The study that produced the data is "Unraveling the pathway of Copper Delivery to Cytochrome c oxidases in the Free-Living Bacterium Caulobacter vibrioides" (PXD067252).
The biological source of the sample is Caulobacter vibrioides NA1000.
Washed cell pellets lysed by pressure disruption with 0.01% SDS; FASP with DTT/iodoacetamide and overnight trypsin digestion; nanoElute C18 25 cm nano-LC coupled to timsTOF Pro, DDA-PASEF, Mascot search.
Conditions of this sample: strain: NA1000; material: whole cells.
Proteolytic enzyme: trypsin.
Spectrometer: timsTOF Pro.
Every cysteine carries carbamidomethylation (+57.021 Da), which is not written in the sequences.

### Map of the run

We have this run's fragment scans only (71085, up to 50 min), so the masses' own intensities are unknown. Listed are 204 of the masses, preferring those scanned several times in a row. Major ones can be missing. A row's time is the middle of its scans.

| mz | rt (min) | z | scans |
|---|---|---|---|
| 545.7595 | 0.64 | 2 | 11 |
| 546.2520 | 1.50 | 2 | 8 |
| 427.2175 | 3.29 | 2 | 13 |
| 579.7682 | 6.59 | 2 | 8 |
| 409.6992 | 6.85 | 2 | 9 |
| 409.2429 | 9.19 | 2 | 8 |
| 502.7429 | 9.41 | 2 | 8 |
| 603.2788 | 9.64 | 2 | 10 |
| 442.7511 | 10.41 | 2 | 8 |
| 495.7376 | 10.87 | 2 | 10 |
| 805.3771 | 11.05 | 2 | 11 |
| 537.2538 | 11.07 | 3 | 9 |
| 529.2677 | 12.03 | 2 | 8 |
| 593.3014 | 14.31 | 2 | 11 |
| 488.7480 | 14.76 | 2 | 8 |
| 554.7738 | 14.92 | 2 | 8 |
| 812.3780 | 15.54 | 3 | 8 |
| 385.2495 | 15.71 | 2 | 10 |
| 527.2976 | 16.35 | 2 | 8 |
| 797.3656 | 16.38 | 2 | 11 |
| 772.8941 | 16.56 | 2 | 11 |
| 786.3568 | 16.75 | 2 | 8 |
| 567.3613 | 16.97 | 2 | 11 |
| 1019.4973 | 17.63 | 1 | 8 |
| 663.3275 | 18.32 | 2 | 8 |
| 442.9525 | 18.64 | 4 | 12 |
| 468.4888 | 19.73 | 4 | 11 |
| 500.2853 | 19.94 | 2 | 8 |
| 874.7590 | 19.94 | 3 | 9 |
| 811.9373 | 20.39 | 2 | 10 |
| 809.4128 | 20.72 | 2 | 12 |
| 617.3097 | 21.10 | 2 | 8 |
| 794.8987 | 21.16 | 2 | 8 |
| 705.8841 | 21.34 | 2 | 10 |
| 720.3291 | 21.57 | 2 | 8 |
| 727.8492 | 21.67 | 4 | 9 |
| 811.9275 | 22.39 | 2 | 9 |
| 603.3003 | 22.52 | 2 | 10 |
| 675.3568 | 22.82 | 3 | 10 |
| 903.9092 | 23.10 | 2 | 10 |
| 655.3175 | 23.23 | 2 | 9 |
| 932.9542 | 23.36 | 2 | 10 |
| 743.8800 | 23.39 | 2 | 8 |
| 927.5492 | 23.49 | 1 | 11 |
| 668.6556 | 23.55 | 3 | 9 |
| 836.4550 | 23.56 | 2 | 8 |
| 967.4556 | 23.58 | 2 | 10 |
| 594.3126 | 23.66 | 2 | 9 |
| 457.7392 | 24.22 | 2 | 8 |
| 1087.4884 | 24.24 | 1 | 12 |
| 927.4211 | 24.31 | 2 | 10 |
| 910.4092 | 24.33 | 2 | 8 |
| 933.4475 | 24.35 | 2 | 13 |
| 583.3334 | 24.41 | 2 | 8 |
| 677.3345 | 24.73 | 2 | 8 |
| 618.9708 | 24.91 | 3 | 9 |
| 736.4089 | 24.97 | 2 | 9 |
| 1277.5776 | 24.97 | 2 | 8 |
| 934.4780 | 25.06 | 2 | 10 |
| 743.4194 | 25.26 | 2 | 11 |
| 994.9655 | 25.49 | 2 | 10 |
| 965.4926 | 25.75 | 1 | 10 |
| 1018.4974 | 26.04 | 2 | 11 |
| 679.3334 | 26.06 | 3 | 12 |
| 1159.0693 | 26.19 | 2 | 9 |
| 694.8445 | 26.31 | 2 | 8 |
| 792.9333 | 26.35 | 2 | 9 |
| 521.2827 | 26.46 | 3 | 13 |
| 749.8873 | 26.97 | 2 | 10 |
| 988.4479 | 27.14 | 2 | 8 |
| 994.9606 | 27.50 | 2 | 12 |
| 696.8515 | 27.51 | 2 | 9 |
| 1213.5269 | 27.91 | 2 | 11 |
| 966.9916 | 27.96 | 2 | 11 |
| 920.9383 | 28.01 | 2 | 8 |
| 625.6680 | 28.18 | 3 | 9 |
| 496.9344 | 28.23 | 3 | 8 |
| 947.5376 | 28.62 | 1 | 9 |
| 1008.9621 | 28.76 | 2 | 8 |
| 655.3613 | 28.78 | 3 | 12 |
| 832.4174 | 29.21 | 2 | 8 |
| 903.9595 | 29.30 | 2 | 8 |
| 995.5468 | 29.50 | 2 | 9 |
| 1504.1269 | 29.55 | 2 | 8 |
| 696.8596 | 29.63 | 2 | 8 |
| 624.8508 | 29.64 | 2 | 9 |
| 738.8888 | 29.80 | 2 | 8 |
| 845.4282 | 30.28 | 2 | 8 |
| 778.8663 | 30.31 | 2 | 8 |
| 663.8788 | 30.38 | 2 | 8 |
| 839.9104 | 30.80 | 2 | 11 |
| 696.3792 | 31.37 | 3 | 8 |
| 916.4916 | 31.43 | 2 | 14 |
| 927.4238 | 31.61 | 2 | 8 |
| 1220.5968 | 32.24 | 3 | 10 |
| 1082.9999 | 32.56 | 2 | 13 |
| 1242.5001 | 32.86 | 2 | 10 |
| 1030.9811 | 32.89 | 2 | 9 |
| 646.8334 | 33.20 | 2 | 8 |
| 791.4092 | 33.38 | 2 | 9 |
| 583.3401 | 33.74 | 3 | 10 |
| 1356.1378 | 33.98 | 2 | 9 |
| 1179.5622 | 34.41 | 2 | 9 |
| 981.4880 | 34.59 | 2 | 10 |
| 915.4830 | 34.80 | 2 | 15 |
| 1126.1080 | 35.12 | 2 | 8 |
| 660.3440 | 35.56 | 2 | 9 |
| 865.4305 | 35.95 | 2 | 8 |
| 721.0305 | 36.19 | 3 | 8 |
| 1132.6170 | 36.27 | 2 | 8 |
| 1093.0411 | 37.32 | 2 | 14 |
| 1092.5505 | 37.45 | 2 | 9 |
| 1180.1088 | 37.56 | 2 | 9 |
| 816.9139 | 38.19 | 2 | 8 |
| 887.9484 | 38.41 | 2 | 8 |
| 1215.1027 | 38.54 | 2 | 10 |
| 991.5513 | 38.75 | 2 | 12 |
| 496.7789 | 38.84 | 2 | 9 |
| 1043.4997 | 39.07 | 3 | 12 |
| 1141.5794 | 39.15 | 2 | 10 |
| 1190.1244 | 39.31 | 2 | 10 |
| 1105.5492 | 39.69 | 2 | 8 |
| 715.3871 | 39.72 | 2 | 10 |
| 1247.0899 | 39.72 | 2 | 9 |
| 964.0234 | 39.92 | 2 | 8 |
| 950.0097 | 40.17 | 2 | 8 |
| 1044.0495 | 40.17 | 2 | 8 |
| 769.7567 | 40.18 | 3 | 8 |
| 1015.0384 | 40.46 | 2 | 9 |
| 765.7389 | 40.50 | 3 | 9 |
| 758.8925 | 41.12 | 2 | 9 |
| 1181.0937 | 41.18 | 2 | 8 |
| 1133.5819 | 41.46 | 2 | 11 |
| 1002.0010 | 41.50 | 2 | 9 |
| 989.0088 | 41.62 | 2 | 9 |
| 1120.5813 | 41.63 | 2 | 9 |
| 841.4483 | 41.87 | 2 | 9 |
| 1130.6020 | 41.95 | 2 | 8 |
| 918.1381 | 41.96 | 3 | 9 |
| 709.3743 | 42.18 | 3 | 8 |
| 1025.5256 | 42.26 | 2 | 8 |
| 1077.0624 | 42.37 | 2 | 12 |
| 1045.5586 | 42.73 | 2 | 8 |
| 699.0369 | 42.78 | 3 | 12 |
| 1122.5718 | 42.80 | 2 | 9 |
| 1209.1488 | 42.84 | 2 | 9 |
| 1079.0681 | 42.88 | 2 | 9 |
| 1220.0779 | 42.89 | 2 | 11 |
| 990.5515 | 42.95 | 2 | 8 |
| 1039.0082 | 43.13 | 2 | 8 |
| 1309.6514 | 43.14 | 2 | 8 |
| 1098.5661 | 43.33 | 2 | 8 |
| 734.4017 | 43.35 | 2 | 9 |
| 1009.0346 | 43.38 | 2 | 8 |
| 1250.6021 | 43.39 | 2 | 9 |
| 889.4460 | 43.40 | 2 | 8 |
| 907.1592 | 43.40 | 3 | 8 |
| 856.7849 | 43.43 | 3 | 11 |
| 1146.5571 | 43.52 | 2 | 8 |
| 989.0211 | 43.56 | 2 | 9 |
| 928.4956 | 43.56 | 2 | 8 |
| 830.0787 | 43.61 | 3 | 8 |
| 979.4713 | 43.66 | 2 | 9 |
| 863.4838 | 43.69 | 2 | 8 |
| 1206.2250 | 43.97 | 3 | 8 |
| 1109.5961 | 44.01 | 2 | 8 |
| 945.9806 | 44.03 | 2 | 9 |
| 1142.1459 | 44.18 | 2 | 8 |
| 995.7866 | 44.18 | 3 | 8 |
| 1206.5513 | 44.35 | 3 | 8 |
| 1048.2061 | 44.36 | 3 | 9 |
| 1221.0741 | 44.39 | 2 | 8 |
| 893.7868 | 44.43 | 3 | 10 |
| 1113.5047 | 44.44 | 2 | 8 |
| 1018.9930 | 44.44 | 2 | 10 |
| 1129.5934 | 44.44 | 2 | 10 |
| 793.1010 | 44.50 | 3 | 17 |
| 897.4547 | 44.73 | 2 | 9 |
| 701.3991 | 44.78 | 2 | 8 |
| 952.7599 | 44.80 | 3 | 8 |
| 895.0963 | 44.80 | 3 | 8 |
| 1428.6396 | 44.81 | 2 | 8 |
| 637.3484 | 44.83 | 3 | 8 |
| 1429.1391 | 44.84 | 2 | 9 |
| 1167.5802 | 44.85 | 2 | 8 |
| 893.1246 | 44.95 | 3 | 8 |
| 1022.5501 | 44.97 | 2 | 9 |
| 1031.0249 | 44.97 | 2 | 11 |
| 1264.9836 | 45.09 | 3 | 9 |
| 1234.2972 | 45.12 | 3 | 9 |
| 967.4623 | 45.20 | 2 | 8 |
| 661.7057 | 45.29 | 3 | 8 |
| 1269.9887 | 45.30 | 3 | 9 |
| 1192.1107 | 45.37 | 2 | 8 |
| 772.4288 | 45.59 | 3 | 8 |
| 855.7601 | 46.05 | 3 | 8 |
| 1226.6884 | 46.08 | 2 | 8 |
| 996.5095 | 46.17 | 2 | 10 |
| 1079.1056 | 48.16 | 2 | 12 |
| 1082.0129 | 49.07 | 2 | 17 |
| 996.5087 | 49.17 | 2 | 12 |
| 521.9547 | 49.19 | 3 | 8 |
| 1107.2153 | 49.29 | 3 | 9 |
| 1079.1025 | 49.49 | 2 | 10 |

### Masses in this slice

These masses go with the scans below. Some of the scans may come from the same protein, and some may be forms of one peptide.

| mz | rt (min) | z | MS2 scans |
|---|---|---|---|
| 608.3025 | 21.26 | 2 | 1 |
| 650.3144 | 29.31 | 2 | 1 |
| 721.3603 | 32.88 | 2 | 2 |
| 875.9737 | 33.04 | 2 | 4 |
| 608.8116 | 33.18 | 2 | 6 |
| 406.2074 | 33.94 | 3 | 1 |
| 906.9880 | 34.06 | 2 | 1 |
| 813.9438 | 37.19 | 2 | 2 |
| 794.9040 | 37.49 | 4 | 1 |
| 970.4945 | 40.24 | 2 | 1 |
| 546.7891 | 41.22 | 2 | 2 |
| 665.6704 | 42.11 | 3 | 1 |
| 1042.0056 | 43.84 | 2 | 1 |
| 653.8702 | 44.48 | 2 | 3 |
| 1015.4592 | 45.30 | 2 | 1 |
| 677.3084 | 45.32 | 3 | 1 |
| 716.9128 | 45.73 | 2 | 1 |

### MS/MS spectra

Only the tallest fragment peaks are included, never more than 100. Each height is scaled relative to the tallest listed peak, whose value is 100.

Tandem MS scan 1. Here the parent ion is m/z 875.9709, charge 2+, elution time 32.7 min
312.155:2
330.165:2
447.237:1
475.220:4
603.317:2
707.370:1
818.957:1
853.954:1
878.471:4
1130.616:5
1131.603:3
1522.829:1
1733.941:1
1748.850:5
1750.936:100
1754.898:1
Interpretation: DLTYKPGVGLVSSTGTR (prob. 90%)
From: Uncharacterized protein (CCNA_00585, A0A0H3C788)
Identified fragments: b3-H2O 312.155, b3 330.165, b4-H2O 475.220, b5-H2O 603.317, y7 707.370, y12 1130.616, y15 1522.829, parent 1750.936

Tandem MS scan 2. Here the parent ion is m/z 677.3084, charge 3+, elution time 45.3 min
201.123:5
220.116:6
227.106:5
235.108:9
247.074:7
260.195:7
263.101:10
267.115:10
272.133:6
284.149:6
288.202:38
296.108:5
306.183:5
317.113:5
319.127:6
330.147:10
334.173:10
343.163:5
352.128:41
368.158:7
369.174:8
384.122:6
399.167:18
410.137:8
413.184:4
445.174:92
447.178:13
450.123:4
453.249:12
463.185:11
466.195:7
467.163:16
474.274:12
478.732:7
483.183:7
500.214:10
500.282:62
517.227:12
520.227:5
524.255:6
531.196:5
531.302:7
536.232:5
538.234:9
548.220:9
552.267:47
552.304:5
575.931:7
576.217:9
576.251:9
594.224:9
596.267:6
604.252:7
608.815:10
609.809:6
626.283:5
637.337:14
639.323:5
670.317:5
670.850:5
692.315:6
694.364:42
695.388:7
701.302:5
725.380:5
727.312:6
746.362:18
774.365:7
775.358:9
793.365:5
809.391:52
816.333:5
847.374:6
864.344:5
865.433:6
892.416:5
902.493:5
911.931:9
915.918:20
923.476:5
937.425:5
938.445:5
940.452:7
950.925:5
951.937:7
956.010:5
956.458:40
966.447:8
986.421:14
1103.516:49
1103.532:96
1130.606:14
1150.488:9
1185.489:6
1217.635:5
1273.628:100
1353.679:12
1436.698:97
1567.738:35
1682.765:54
Interpretation: EAFDMYGIFFDGHPDLR (prob. 99%)
From: NADH-quinone oxidoreductase subunit C (nuoC, Q9A6X2)
Identified fragments: int FD-CO 235.108, int DM 247.074, int FD 263.101, y2 288.202, b3-H2O 330.147, int DMY 410.137, b4-H2O 445.174, b4 463.185, int DMYG 467.163, y8 2+ 478.732, y4 500.282, y9 2+ 552.267, b5-H2O 576.217, b5 594.224, y10 2+ 608.815, y5 637.337, y6 694.364, y13-H2O 2+ 775.358, y7 809.391, y8-H2O 938.445, y8 956.458, y9 1103.532, y11 1273.628, y12 1436.698, y13 1567.738, y14 1682.765

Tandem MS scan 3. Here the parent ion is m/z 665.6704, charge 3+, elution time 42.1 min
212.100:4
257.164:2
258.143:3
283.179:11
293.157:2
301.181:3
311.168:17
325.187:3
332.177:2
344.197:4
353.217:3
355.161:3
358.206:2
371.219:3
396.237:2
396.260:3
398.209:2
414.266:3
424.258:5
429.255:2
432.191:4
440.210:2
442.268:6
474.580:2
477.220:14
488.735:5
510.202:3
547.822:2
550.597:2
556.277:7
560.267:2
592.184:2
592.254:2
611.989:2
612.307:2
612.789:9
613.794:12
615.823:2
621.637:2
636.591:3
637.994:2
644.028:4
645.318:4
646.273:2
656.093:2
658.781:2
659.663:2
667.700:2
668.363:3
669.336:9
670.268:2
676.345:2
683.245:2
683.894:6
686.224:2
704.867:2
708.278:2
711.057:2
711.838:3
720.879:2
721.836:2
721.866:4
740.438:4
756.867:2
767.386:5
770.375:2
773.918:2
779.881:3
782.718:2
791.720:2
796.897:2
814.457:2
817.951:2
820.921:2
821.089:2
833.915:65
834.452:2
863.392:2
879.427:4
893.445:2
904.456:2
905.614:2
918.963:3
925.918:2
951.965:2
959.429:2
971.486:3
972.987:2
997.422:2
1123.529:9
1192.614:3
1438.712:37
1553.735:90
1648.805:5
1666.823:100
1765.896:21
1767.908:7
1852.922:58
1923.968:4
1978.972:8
Interpretation: AASVIDTLTFLRDDAACR (prob. 99%)
From: NADH-quinone oxidoreductase subunit C (nuoC, Q9A6X2)
Identified fragments: b3-H2O 212.100, int ASV 258.143, b4-H2O 311.168, b5-H2O 424.258, y7 2+ 432.191, b5 442.268, y4 477.220, y8 2+ 488.735, y5 592.254, y10 2+ 612.789, parent-H2O 3+ 659.663, y11 2+ 669.336, y14 2+ 833.915, y7 863.392, y8-NH3 959.429, y9 1123.529, y12 1438.712, y13 1553.735, y14-H2O 1648.805, y14 1666.823, y15 1765.896, y16 1852.922, y17 1923.968

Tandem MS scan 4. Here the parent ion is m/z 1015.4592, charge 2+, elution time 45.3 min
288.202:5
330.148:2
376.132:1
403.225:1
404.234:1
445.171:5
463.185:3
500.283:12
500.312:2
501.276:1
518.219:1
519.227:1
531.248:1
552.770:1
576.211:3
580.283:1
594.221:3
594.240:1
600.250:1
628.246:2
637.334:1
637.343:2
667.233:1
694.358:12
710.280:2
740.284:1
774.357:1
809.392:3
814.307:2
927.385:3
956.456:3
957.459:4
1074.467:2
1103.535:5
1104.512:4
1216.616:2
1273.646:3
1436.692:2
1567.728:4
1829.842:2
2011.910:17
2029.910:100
Same neutral mass as scan 2, at another charge and at about the same time. Shared peaks include scan 2's y5, y6, y7, y8, y9, y11, y12 and y13.
Interpretation: EAFDMYGIFFDGHPDLR (prob. 99%)
From: NADH-quinone oxidoreductase subunit C (nuoC, Q9A6X2)
Identified fragments: y2 288.202, b3-H2O 330.148, y3 403.225, b4-H2O 445.171, b4 463.185, y4 500.283, b5-H2O 576.211, b5 594.221, y5 637.343, y6 694.358, y7 809.392, b7 814.307, b8 927.385, y8 956.456, b9 1074.467, y9 1103.535, y10 1216.616, y11 1273.646, y12 1436.692, y13 1567.728, y15 1829.842, parent 2029.910

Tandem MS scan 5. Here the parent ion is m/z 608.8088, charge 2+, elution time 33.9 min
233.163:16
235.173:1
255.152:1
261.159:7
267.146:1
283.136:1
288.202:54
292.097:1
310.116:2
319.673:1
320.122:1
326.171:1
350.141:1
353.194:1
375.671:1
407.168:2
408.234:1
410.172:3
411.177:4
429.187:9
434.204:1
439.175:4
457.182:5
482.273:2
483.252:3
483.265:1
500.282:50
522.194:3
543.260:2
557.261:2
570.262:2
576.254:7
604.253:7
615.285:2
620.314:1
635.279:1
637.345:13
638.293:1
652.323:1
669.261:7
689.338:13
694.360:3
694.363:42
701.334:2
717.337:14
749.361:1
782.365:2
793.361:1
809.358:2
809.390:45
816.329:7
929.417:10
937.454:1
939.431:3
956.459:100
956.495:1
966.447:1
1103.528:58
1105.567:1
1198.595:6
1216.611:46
Relative to scan 2, the neutral mass is about 813.30 Da lighter. Shared peaks include that scan's y2, y4, y5, y6, y7, y8 and y9.
Interpretation: IFFDGHPDLR (prob. 99%)
From: NADH-quinone oxidoreductase subunit C (nuoC, Q9A6X2)
Identified fragments: a2 233.163, b2 261.159, y2 288.202, int DGH 310.116, int FDG 320.122, int PDL 326.171, int DGHP 407.168, int FFD 410.172, int FDGH 457.182, y4-H2O 482.273, y4-NH3 483.252, y4 500.282, y9-H2O 2+ 543.260, y5-NH3 620.314, y5 637.345, a6 689.338, y6 694.363, b6 717.337, y7 809.390, b8 929.417, y8-NH3 939.431, y8 956.459, y9 1103.528, parent 1216.611

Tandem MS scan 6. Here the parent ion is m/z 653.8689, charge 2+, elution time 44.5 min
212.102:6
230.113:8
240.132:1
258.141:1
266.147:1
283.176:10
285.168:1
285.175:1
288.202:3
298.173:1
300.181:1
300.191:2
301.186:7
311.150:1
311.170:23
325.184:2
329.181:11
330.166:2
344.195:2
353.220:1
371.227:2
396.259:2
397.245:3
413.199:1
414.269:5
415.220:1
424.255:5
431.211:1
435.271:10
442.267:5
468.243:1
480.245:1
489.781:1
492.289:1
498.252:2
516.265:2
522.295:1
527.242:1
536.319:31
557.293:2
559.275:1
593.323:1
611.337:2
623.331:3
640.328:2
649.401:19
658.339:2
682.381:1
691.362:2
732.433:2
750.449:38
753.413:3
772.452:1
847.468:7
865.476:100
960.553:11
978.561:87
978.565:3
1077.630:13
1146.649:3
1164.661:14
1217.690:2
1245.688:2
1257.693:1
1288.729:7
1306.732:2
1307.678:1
Compared with scan 3, the neutral mass is about 688.27 Da lighter. Shared peaks include that scan's b5. Shifted by that mass, divided by the ion's charge: that scan's y9 to 435.271 (y3 here), y12 to 750.449 (y6 here), y13 to 865.476 (y7 here), y14 to 978.561 (y8 here), y14 2+ to 489.781 (y8 2+ here).
Interpretation: AASVIDTLTFLR (prob. 99%)
From: NADH-quinone oxidoreductase subunit C (nuoC, Q9A6X2)
Identified fragments: b3-H2O 212.102, b3 230.113, y2 288.202, int SVI 300.191, a4 301.186, b4-H2O 311.170, b4 329.181, int IDT 330.166, int ASVI 371.227, a5 414.269, int SVID 415.220, b5-H2O 424.255, int DTLT 431.211, y3 435.271, b5 442.267, y8 2+ 489.781, y4 536.319, b6 557.293, b7-H2O 640.328, y5 649.401, b7 658.339, y6-H2O 732.433, y6 750.449, b8-H2O 753.413, y7-H2O 847.468, y7 865.476, y8-H2O 960.553, y8 978.561, y9 1077.630, y10-H2O 1146.649, y10 1164.661, y11-H2O 1217.690, parent 1306.732

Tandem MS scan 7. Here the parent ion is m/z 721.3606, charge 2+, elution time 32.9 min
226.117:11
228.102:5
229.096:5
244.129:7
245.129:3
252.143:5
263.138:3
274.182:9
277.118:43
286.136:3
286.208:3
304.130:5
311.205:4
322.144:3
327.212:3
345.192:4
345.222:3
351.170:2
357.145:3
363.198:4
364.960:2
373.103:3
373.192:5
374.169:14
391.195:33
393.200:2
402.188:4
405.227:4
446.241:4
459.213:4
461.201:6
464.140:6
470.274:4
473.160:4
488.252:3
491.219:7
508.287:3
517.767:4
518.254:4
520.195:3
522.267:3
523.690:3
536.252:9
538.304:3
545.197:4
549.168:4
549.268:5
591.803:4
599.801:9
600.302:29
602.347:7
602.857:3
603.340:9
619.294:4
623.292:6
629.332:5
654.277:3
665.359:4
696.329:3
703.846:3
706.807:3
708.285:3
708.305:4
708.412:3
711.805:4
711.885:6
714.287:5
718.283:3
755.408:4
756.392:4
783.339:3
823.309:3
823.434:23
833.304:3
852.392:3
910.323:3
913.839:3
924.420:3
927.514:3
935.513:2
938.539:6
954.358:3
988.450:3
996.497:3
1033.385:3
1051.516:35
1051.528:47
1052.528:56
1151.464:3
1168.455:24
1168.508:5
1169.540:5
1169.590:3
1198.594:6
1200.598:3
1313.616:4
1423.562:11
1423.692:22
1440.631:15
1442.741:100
Interpretation: KDFPMTGYVEVR (prob. 99%)
From: NADH-quinone oxidoreductase subunit C (nuoC, Q9A6X2)
Identified fragments: b2-H2O 226.117, b2 244.129, a3 363.198, b3-H2O 373.192, b3-NH3 374.169, b3 391.195, b4 488.252, y10 2+ 599.801, b5 619.294, y5 665.359, y7 823.434, y9 1051.528, y9 iso1 1052.528, y10 1198.594, y11 1313.616

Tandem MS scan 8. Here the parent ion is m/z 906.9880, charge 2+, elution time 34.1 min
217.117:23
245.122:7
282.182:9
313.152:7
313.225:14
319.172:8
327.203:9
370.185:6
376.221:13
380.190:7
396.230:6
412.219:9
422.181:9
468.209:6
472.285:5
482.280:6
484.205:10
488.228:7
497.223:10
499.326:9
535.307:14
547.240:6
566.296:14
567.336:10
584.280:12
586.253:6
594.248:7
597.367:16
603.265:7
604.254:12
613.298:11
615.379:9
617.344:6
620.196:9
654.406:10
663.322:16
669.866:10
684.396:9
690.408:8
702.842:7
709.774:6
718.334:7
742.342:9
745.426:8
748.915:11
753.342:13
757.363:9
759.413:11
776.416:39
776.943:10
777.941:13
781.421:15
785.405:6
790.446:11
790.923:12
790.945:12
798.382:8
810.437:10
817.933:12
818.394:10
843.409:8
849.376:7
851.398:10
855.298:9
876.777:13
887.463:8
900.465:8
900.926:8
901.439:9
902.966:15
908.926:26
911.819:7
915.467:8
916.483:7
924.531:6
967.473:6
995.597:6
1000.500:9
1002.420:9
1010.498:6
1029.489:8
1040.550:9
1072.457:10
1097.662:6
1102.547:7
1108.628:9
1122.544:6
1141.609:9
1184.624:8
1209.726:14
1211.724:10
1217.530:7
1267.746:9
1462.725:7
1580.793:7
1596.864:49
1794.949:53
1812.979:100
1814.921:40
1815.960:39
Interpretation: LKAVGQSPTLTLGNDTPT (prob. 90%)
From: DNA recombination protein RmuC homolog (CCNA_00272, A0A0H3C465)
Identified fragments: y2 217.117, b3 313.225, y5 547.240, y6-H2O 586.253, b6 597.367, y6 604.254, b7 684.396, y8 818.394, b10 995.597, b12 1209.726, b16 1596.864, parent 1812.979

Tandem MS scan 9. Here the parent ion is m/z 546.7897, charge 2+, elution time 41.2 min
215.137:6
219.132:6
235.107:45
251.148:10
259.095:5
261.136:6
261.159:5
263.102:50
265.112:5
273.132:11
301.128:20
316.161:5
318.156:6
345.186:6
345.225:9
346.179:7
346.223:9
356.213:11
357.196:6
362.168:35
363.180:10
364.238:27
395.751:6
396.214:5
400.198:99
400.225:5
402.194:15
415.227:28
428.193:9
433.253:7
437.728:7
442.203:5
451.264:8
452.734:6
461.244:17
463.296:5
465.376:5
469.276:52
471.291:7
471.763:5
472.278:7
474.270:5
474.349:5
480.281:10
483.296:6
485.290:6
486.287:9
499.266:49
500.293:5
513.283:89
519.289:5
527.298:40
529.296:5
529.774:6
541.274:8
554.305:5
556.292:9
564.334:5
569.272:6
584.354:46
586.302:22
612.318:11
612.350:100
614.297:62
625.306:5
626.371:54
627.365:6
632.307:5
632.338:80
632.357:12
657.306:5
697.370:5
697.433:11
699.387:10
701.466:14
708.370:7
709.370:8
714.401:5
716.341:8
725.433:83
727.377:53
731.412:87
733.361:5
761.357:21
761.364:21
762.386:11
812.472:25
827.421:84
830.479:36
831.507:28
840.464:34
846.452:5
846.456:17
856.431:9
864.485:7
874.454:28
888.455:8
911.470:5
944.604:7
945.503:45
Interpretation: FDVVYHLLS (prob. 99%)
From: NADH-quinone oxidoreductase subunit C (nuoC, Q9A6X2)
Identified fragments: y2 219.132, a2 235.107, b2 263.102, y6-H2O 2+ 357.196, b3 362.168, int VYH 400.198, b7 2+ 437.728, y4-H2O 451.264, b4 461.244, y4 469.276, int VVYH 499.266, int VYHL 513.283, int YHLL 527.298, y5 632.338, y6 731.412, b6 761.364, y7-H2O 812.472, y7 830.479, a7 846.452, b7-H2O 856.431, b7 874.454, y8 945.503

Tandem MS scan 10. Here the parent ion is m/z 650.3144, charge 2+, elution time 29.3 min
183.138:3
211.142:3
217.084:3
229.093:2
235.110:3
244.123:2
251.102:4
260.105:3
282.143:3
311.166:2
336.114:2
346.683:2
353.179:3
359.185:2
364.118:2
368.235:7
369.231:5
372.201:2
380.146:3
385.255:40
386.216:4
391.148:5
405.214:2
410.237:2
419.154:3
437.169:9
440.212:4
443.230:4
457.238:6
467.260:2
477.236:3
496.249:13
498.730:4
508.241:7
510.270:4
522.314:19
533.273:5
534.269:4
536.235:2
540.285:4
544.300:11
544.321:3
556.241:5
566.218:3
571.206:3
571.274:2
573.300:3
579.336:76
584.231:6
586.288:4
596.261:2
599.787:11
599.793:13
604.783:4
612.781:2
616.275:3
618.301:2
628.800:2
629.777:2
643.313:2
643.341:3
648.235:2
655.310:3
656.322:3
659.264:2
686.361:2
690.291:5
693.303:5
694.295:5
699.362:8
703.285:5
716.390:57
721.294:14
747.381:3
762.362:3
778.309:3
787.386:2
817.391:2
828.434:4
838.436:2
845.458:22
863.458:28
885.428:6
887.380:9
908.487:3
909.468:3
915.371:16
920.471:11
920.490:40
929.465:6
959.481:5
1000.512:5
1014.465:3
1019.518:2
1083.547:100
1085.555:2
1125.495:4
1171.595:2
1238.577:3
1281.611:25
Interpretation: TDYGFHGHPLR (prob. 99%)
From: NADH-quinone oxidoreductase subunit C (nuoC, Q9A6X2)
Identified fragments: int PL 211.142, b2 217.084, y3-NH3 368.235, b3 380.146, y3 385.255, b4-H2O 419.154, b4 437.169, y4 522.314, a5 556.241, b5-H2O 566.218, y5 579.336, b5 584.231, y10 2+ 599.793, a6 693.303, y6-NH3 699.362, b6-H2O 703.285, y6 716.390, b6 721.294, b7 778.309, y7 863.458, a8 887.380, b8 915.371, y8 920.490, y9 1083.547, b10 1125.495

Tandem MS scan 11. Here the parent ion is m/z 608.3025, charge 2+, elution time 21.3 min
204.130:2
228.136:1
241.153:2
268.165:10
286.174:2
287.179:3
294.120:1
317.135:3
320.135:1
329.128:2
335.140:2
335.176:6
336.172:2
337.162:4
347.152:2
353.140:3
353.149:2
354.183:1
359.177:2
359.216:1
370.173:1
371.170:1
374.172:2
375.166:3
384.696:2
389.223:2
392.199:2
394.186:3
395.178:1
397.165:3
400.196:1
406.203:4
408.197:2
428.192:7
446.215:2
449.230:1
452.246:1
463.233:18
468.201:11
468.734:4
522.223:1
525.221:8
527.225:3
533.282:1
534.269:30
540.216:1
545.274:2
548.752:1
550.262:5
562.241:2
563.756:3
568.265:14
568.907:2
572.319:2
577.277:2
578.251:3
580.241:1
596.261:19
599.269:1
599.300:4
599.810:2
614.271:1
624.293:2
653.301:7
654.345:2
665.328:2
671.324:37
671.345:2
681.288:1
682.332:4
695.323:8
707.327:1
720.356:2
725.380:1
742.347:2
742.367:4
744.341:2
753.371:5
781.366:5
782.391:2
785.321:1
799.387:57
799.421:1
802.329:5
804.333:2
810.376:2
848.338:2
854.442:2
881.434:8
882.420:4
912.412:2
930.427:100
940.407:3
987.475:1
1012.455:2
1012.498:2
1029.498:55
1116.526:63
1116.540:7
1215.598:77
Interpretation: VSVMGAHAGAMGK (prob. 99%)
From: DNA recombination protein RmuC homolog (CCNA_00272, A0A0H3C465)
Identified fragments: y2 204.130, b3-H2O 268.165, b3 286.174, y3 335.176, y7 2+ 336.172, int GAHA 337.162, int VMGA 359.177, int MGAH 397.165, y9 2+ 400.196, y5 463.233, y6 534.269, b6 545.274, y12-NH3 2+ 550.262, parent-H2O 2+ 599.300, y7 671.324, b7 682.332, a8 725.380, y8 742.367, b8 753.371, y9 799.387, b10 881.434, y10 930.427, b11 1012.455, y11 1029.498, y12 1116.526, parent 1215.598

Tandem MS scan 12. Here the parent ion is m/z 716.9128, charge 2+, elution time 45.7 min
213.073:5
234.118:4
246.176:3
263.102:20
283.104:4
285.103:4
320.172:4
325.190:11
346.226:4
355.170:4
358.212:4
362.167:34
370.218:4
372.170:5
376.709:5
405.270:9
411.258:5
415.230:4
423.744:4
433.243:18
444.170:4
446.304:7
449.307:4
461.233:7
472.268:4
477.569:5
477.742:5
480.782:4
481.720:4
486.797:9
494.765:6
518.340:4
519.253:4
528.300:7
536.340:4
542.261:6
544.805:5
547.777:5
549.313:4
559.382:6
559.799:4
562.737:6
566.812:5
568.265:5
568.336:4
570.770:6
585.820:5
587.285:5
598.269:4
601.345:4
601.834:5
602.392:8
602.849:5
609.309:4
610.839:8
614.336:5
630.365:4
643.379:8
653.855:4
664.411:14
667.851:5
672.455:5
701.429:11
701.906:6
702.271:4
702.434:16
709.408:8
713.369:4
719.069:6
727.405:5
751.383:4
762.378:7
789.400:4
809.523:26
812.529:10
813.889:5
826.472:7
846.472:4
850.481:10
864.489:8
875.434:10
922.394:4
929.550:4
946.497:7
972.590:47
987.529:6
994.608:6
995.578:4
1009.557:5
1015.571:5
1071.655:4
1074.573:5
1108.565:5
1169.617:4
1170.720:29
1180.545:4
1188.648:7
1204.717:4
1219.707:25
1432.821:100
Against scan 9, this peptide measures about 340.25 Da heavier. Shared peaks include scan 9's b2, b3 and b4. Moved by the same mass: scan 9's y2 to 559.382 (y5 here), y4 to 809.523 (y7 here), y5 to 972.590 (y8 here), y6 to 1071.655 (y9 here), y7 to 1170.720 (y10 here).
Interpretation: FDVVYHLLSLVK (prob. 99%)
From: NADH-quinone oxidoreductase subunit C (nuoC, Q9A6X2)
Identified fragments: y2 246.176, b2 263.102, b3 362.167, y7 2+ 405.270, a4 433.243, y4 446.304, b4 461.233, y8 2+ 486.797, y9 2+ 536.340, y5 559.382, y11 2+ 643.379, y6 672.455, y7 809.523, y8 972.590, b8 987.529, y9 1071.655, b9 1074.573, b10-H2O 1169.617, y10 1170.720, parent 1432.821

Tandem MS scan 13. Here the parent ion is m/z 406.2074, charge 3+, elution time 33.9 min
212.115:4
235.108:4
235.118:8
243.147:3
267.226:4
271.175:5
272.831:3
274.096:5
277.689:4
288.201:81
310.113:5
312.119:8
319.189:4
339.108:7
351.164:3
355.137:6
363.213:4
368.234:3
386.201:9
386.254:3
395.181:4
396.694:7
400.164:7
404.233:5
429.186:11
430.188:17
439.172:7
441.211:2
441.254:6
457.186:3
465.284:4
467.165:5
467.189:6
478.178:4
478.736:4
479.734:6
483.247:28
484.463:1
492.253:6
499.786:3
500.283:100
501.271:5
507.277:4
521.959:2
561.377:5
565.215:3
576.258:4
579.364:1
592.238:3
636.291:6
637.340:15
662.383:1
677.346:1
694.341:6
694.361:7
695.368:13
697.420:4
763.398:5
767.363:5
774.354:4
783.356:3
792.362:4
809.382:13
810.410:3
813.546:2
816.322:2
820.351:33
The same neutral mass as scan 5, at another charge and at about the same time. The peaks in common include scan 5's y2, y4, y5, y6 and y7.
Interpretation: IFFDGHPDLR (prob. 99%)
From: NADH-quinone oxidoreductase subunit C (nuoC, Q9A6X2)
Identified fragments: int HP 235.118, b2-H2O 243.147, y2-NH3 271.175, y2 288.201, int DGH 310.113, y3-NH3 386.201, int FFDG 467.189, y8 2+ 478.736, y4-NH3 483.247, y4 500.283, y5 637.340, y6-NH3 677.346, y6 694.361, y7-NH3 792.362, y7 809.382

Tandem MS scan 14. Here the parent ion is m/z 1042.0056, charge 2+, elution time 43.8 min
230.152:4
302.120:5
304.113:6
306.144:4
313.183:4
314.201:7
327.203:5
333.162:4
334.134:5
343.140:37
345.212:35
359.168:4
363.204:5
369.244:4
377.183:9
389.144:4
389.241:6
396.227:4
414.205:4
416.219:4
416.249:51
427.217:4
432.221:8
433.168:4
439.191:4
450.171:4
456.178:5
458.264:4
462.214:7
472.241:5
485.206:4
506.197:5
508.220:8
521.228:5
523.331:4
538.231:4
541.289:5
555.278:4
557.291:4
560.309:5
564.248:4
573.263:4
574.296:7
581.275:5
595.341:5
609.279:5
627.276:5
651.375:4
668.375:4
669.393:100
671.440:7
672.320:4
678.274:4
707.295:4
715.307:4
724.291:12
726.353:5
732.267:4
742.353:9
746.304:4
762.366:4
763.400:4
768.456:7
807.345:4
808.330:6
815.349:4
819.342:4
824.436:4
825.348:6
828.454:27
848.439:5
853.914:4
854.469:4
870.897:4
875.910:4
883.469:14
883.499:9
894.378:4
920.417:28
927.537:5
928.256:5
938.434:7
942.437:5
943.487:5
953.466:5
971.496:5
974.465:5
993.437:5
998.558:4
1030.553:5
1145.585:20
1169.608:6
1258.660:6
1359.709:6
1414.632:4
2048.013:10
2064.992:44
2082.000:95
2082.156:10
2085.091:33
Interpretation: AAFSMTDTIDFDVPGVAPTK (prob. 99%)
From: Uncharacterized protein (CCNA_00585, A0A0H3C788)
Identified fragments: y2-H2O 230.152, int AFS 306.144, y3-H2O 327.203, y3 345.212, b4-H2O 359.168, b4 377.183, y4 416.249, b5 508.220, a6 581.275, b6 609.279, y7-H2O 651.375, y7 669.393, b7 724.291, y8 768.456, b8-H2O 807.345, b8 825.348, y16 2+ 853.914, y9 883.499, b9-H2O 920.417, b9 938.434, y10 1030.553, y11 1145.585, y12 1258.660, y13 1359.709, b13 1414.632

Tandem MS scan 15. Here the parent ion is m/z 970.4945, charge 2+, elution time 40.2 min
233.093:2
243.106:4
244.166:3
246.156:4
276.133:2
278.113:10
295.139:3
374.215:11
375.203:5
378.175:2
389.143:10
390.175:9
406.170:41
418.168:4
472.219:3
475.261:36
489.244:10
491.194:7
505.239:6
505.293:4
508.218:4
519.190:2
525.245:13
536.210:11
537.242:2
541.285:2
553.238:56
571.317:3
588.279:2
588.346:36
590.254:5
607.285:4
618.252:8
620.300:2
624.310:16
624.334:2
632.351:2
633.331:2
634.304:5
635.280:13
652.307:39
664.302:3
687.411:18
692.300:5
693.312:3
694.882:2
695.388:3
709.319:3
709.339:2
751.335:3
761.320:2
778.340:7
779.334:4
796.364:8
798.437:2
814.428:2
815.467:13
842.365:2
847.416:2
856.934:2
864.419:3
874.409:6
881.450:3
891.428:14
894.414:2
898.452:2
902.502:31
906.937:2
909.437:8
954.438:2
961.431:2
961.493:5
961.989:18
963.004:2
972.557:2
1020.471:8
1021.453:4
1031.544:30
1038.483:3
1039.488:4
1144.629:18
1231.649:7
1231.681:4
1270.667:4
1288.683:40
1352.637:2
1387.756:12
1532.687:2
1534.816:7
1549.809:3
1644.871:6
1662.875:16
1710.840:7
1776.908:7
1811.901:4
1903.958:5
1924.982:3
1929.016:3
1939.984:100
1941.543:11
Interpretation: YNQFVGSLESQVLTQAR (prob. 99%)
From: DNA recombination protein RmuC homolog (CCNA_00272, A0A0H3C465)
Identified fragments: int NQ 243.106, y2 246.156, int QF 276.133, b2 278.113, y3 374.215, int QFV 375.203, a3 378.175, b3-NH3 389.143, int NQF 390.175, b3 406.170, y4 475.261, int NQFV 489.244, a4 525.245, b4-NH3 536.210, b4 553.238, y5-NH3 571.317, y5 588.346, a5 624.310, b5-H2O 634.304, b5-NH3 635.280, b5 652.307, y6 687.411, b6-NH3 692.300, b7-H2O 778.340, b7-NH3 779.334, b7 796.364, y7-NH3 798.437, y7 815.467, a8 881.450, b8-H2O 891.428, y8 902.502, b8 909.437, parent-H2O 2+ 961.493, parent-NH3 2+ 961.989, b9-H2O 1020.471, b9-NH3 1021.453, y9 1031.544, b9 1038.483, y10 1144.629, y11 1231.649, y12-H2O 1270.667, y12 1288.683, b12 1352.637, y13 1387.756, y14 1534.816, y15-H2O 1644.871, y15 1662.875, y16 1776.908, parent 1939.984

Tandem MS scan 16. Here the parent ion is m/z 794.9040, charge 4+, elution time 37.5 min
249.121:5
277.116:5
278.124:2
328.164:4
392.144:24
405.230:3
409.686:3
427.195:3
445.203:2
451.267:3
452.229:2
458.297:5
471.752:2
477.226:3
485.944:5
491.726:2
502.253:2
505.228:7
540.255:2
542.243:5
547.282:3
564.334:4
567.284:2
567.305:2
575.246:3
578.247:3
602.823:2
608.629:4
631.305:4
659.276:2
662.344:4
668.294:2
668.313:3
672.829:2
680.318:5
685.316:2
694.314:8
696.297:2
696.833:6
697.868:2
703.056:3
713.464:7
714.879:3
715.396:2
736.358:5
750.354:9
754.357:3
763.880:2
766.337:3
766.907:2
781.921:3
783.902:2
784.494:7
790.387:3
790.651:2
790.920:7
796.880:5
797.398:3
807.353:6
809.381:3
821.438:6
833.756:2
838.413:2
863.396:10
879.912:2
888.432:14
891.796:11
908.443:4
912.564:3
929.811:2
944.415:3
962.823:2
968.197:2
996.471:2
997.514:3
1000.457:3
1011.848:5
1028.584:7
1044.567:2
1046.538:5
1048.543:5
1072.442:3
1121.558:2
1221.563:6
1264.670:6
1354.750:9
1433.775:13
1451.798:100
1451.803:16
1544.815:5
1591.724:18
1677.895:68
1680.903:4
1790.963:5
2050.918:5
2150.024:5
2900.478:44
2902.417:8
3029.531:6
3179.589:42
Interpretation: FEDLSVDHEGKEIPEPPMVDQAVRPLTK (prob. 99%)
From: DNA recombination protein RmuC homolog (CCNA_00272, A0A0H3C465)
Identified fragments: a2 249.121, b2 277.116, b3 392.144, y4 458.297, b4 505.228, y6 713.464, b13 2+ 750.354, y14-H2O 2+ 781.921, y7 784.494, parent-H2O 4+ 790.387, parent-NH3 4+ 790.651, y14 2+ 790.920, b15 2+ 863.396, y8 912.564, y19-NH3 2+ 1044.567, b9 1072.442, y12 1354.750, y13-H2O 1433.775, y13 1451.803, y15 1677.895, y16 1790.963, b18 2050.918, b19 2150.024, y26 2900.478, y27 3029.531

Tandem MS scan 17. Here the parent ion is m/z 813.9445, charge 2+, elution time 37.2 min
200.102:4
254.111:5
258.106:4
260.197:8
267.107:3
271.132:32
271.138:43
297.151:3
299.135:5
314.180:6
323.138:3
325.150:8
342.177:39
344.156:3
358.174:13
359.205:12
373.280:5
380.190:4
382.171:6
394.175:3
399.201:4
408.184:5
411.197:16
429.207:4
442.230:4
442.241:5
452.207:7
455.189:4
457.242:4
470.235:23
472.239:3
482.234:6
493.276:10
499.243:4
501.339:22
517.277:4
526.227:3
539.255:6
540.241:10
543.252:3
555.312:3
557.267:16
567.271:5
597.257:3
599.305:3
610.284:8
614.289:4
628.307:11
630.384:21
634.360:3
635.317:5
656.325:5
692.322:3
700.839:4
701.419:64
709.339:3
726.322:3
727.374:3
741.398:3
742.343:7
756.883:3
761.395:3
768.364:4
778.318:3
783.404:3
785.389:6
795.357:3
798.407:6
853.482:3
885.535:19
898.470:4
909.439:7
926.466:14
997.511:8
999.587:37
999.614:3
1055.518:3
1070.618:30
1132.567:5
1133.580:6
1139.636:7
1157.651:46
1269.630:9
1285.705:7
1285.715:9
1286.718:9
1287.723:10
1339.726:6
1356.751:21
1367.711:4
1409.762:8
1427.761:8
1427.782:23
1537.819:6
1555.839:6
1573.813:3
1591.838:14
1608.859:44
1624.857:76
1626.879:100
Interpretation: AQAAQSANAIAEQLIK (prob. 99%)
From: DNA recombination protein RmuC homolog (CCNA_00272, A0A0H3C465)
Identified fragments: b2 200.102, b3-NH3 254.111, int EQ 258.106, y2 260.197, b3 271.138, a4 314.180, b4-NH3 325.150, b4 342.177, int SANA 344.156, int AAQS 358.174, y3 373.280, int QAAQ 399.201, int IAEQ 442.230, a5 442.241, b5 470.235, y4 501.339, b6-H2O 539.255, b6-NH3 540.241, b6 557.267, b7 628.307, y5 630.384, y12-H2O 2+ 634.360, y6 701.419, b8 742.343, y8 885.535, a10 898.470, b10-NH3 909.439, b10 926.466, b11 997.511, y9 999.587, y10 1070.618, y11-H2O 1139.636, y11 1157.651, y12 1285.715, y12 iso1 1286.718, y12 iso2 1287.723, y13-NH3 1339.726, y13 1356.751, y14-H2O 1409.762, y14 1427.782, y15-H2O 1537.819, y15 1555.839, parent 1626.879

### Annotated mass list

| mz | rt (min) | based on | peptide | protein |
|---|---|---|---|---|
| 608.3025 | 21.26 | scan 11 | VSVMGAHAGAMGK | DNA recombination protein RmuC homolog (A0A0H3C465) |
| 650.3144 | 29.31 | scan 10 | TDYGFHGHPLR | nuoC |
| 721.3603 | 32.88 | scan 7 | KDFPMTGYVEVR | nuoC |
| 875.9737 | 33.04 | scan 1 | DLTYKPGVGLVSSTGTR | Uncharacterized protein (A0A0H3C788) |
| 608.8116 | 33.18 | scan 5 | IFFDGHPDLR | nuoC |
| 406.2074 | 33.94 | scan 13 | IFFDGHPDLR | nuoC |
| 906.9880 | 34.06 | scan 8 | LKAVGQSPTLTLGNDTPT | DNA recombination protein RmuC homolog (A0A0H3C465) |
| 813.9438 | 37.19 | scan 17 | AQAAQSANAIAEQLIK | DNA recombination protein RmuC homolog (A0A0H3C465) |
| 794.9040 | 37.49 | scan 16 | FEDLSVDHEGKEIPEPPMVDQAVRPLTK | DNA recombination protein RmuC homolog (A0A0H3C465) |
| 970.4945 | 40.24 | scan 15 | YNQFVGSLESQVLTQAR | DNA recombination protein RmuC homolog (A0A0H3C465) |
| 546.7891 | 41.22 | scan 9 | FDVVYHLLS | nuoC |
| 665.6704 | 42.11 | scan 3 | AASVIDTLTFLRDDAACR | nuoC |
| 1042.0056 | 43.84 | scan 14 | AAFSMTDTIDFDVPGVAPTK | Uncharacterized protein (A0A0H3C788) |
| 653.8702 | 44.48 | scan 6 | AASVIDTLTFLR | nuoC |
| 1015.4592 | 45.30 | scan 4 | EAFDMYGIFFDGHPDLR | nuoC |
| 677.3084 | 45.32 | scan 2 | EAFDMYGIFFDGHPDLR | nuoC |
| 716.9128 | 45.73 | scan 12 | FDVVYHLLSLVK | nuoC |

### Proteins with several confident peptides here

- Scans 1 and 14: 2 peptides of Uncharacterized protein (CCNA_00585, A0A0H3C788). These scans cover residues 199-218 and 231-247 of its 351 residues.
- Scans 2, 3, 4, 5, 6, 7, 9, 10, 12 and 13: 8 peptides of NADH-quinone oxidoreductase subunit C (nuoC, Q9A6X2). These scans cover residues 35-52, 71-82, 114-130 and 134-156 of its 197 residues.
- Scans 8, 11, 15, 16 and 17: 5 peptides of DNA recombination protein RmuC homolog (CCNA_00272, A0A0H3C465). These scans cover residues 69-84, 345-357, 366-382 and 384-429 of its 429 residues.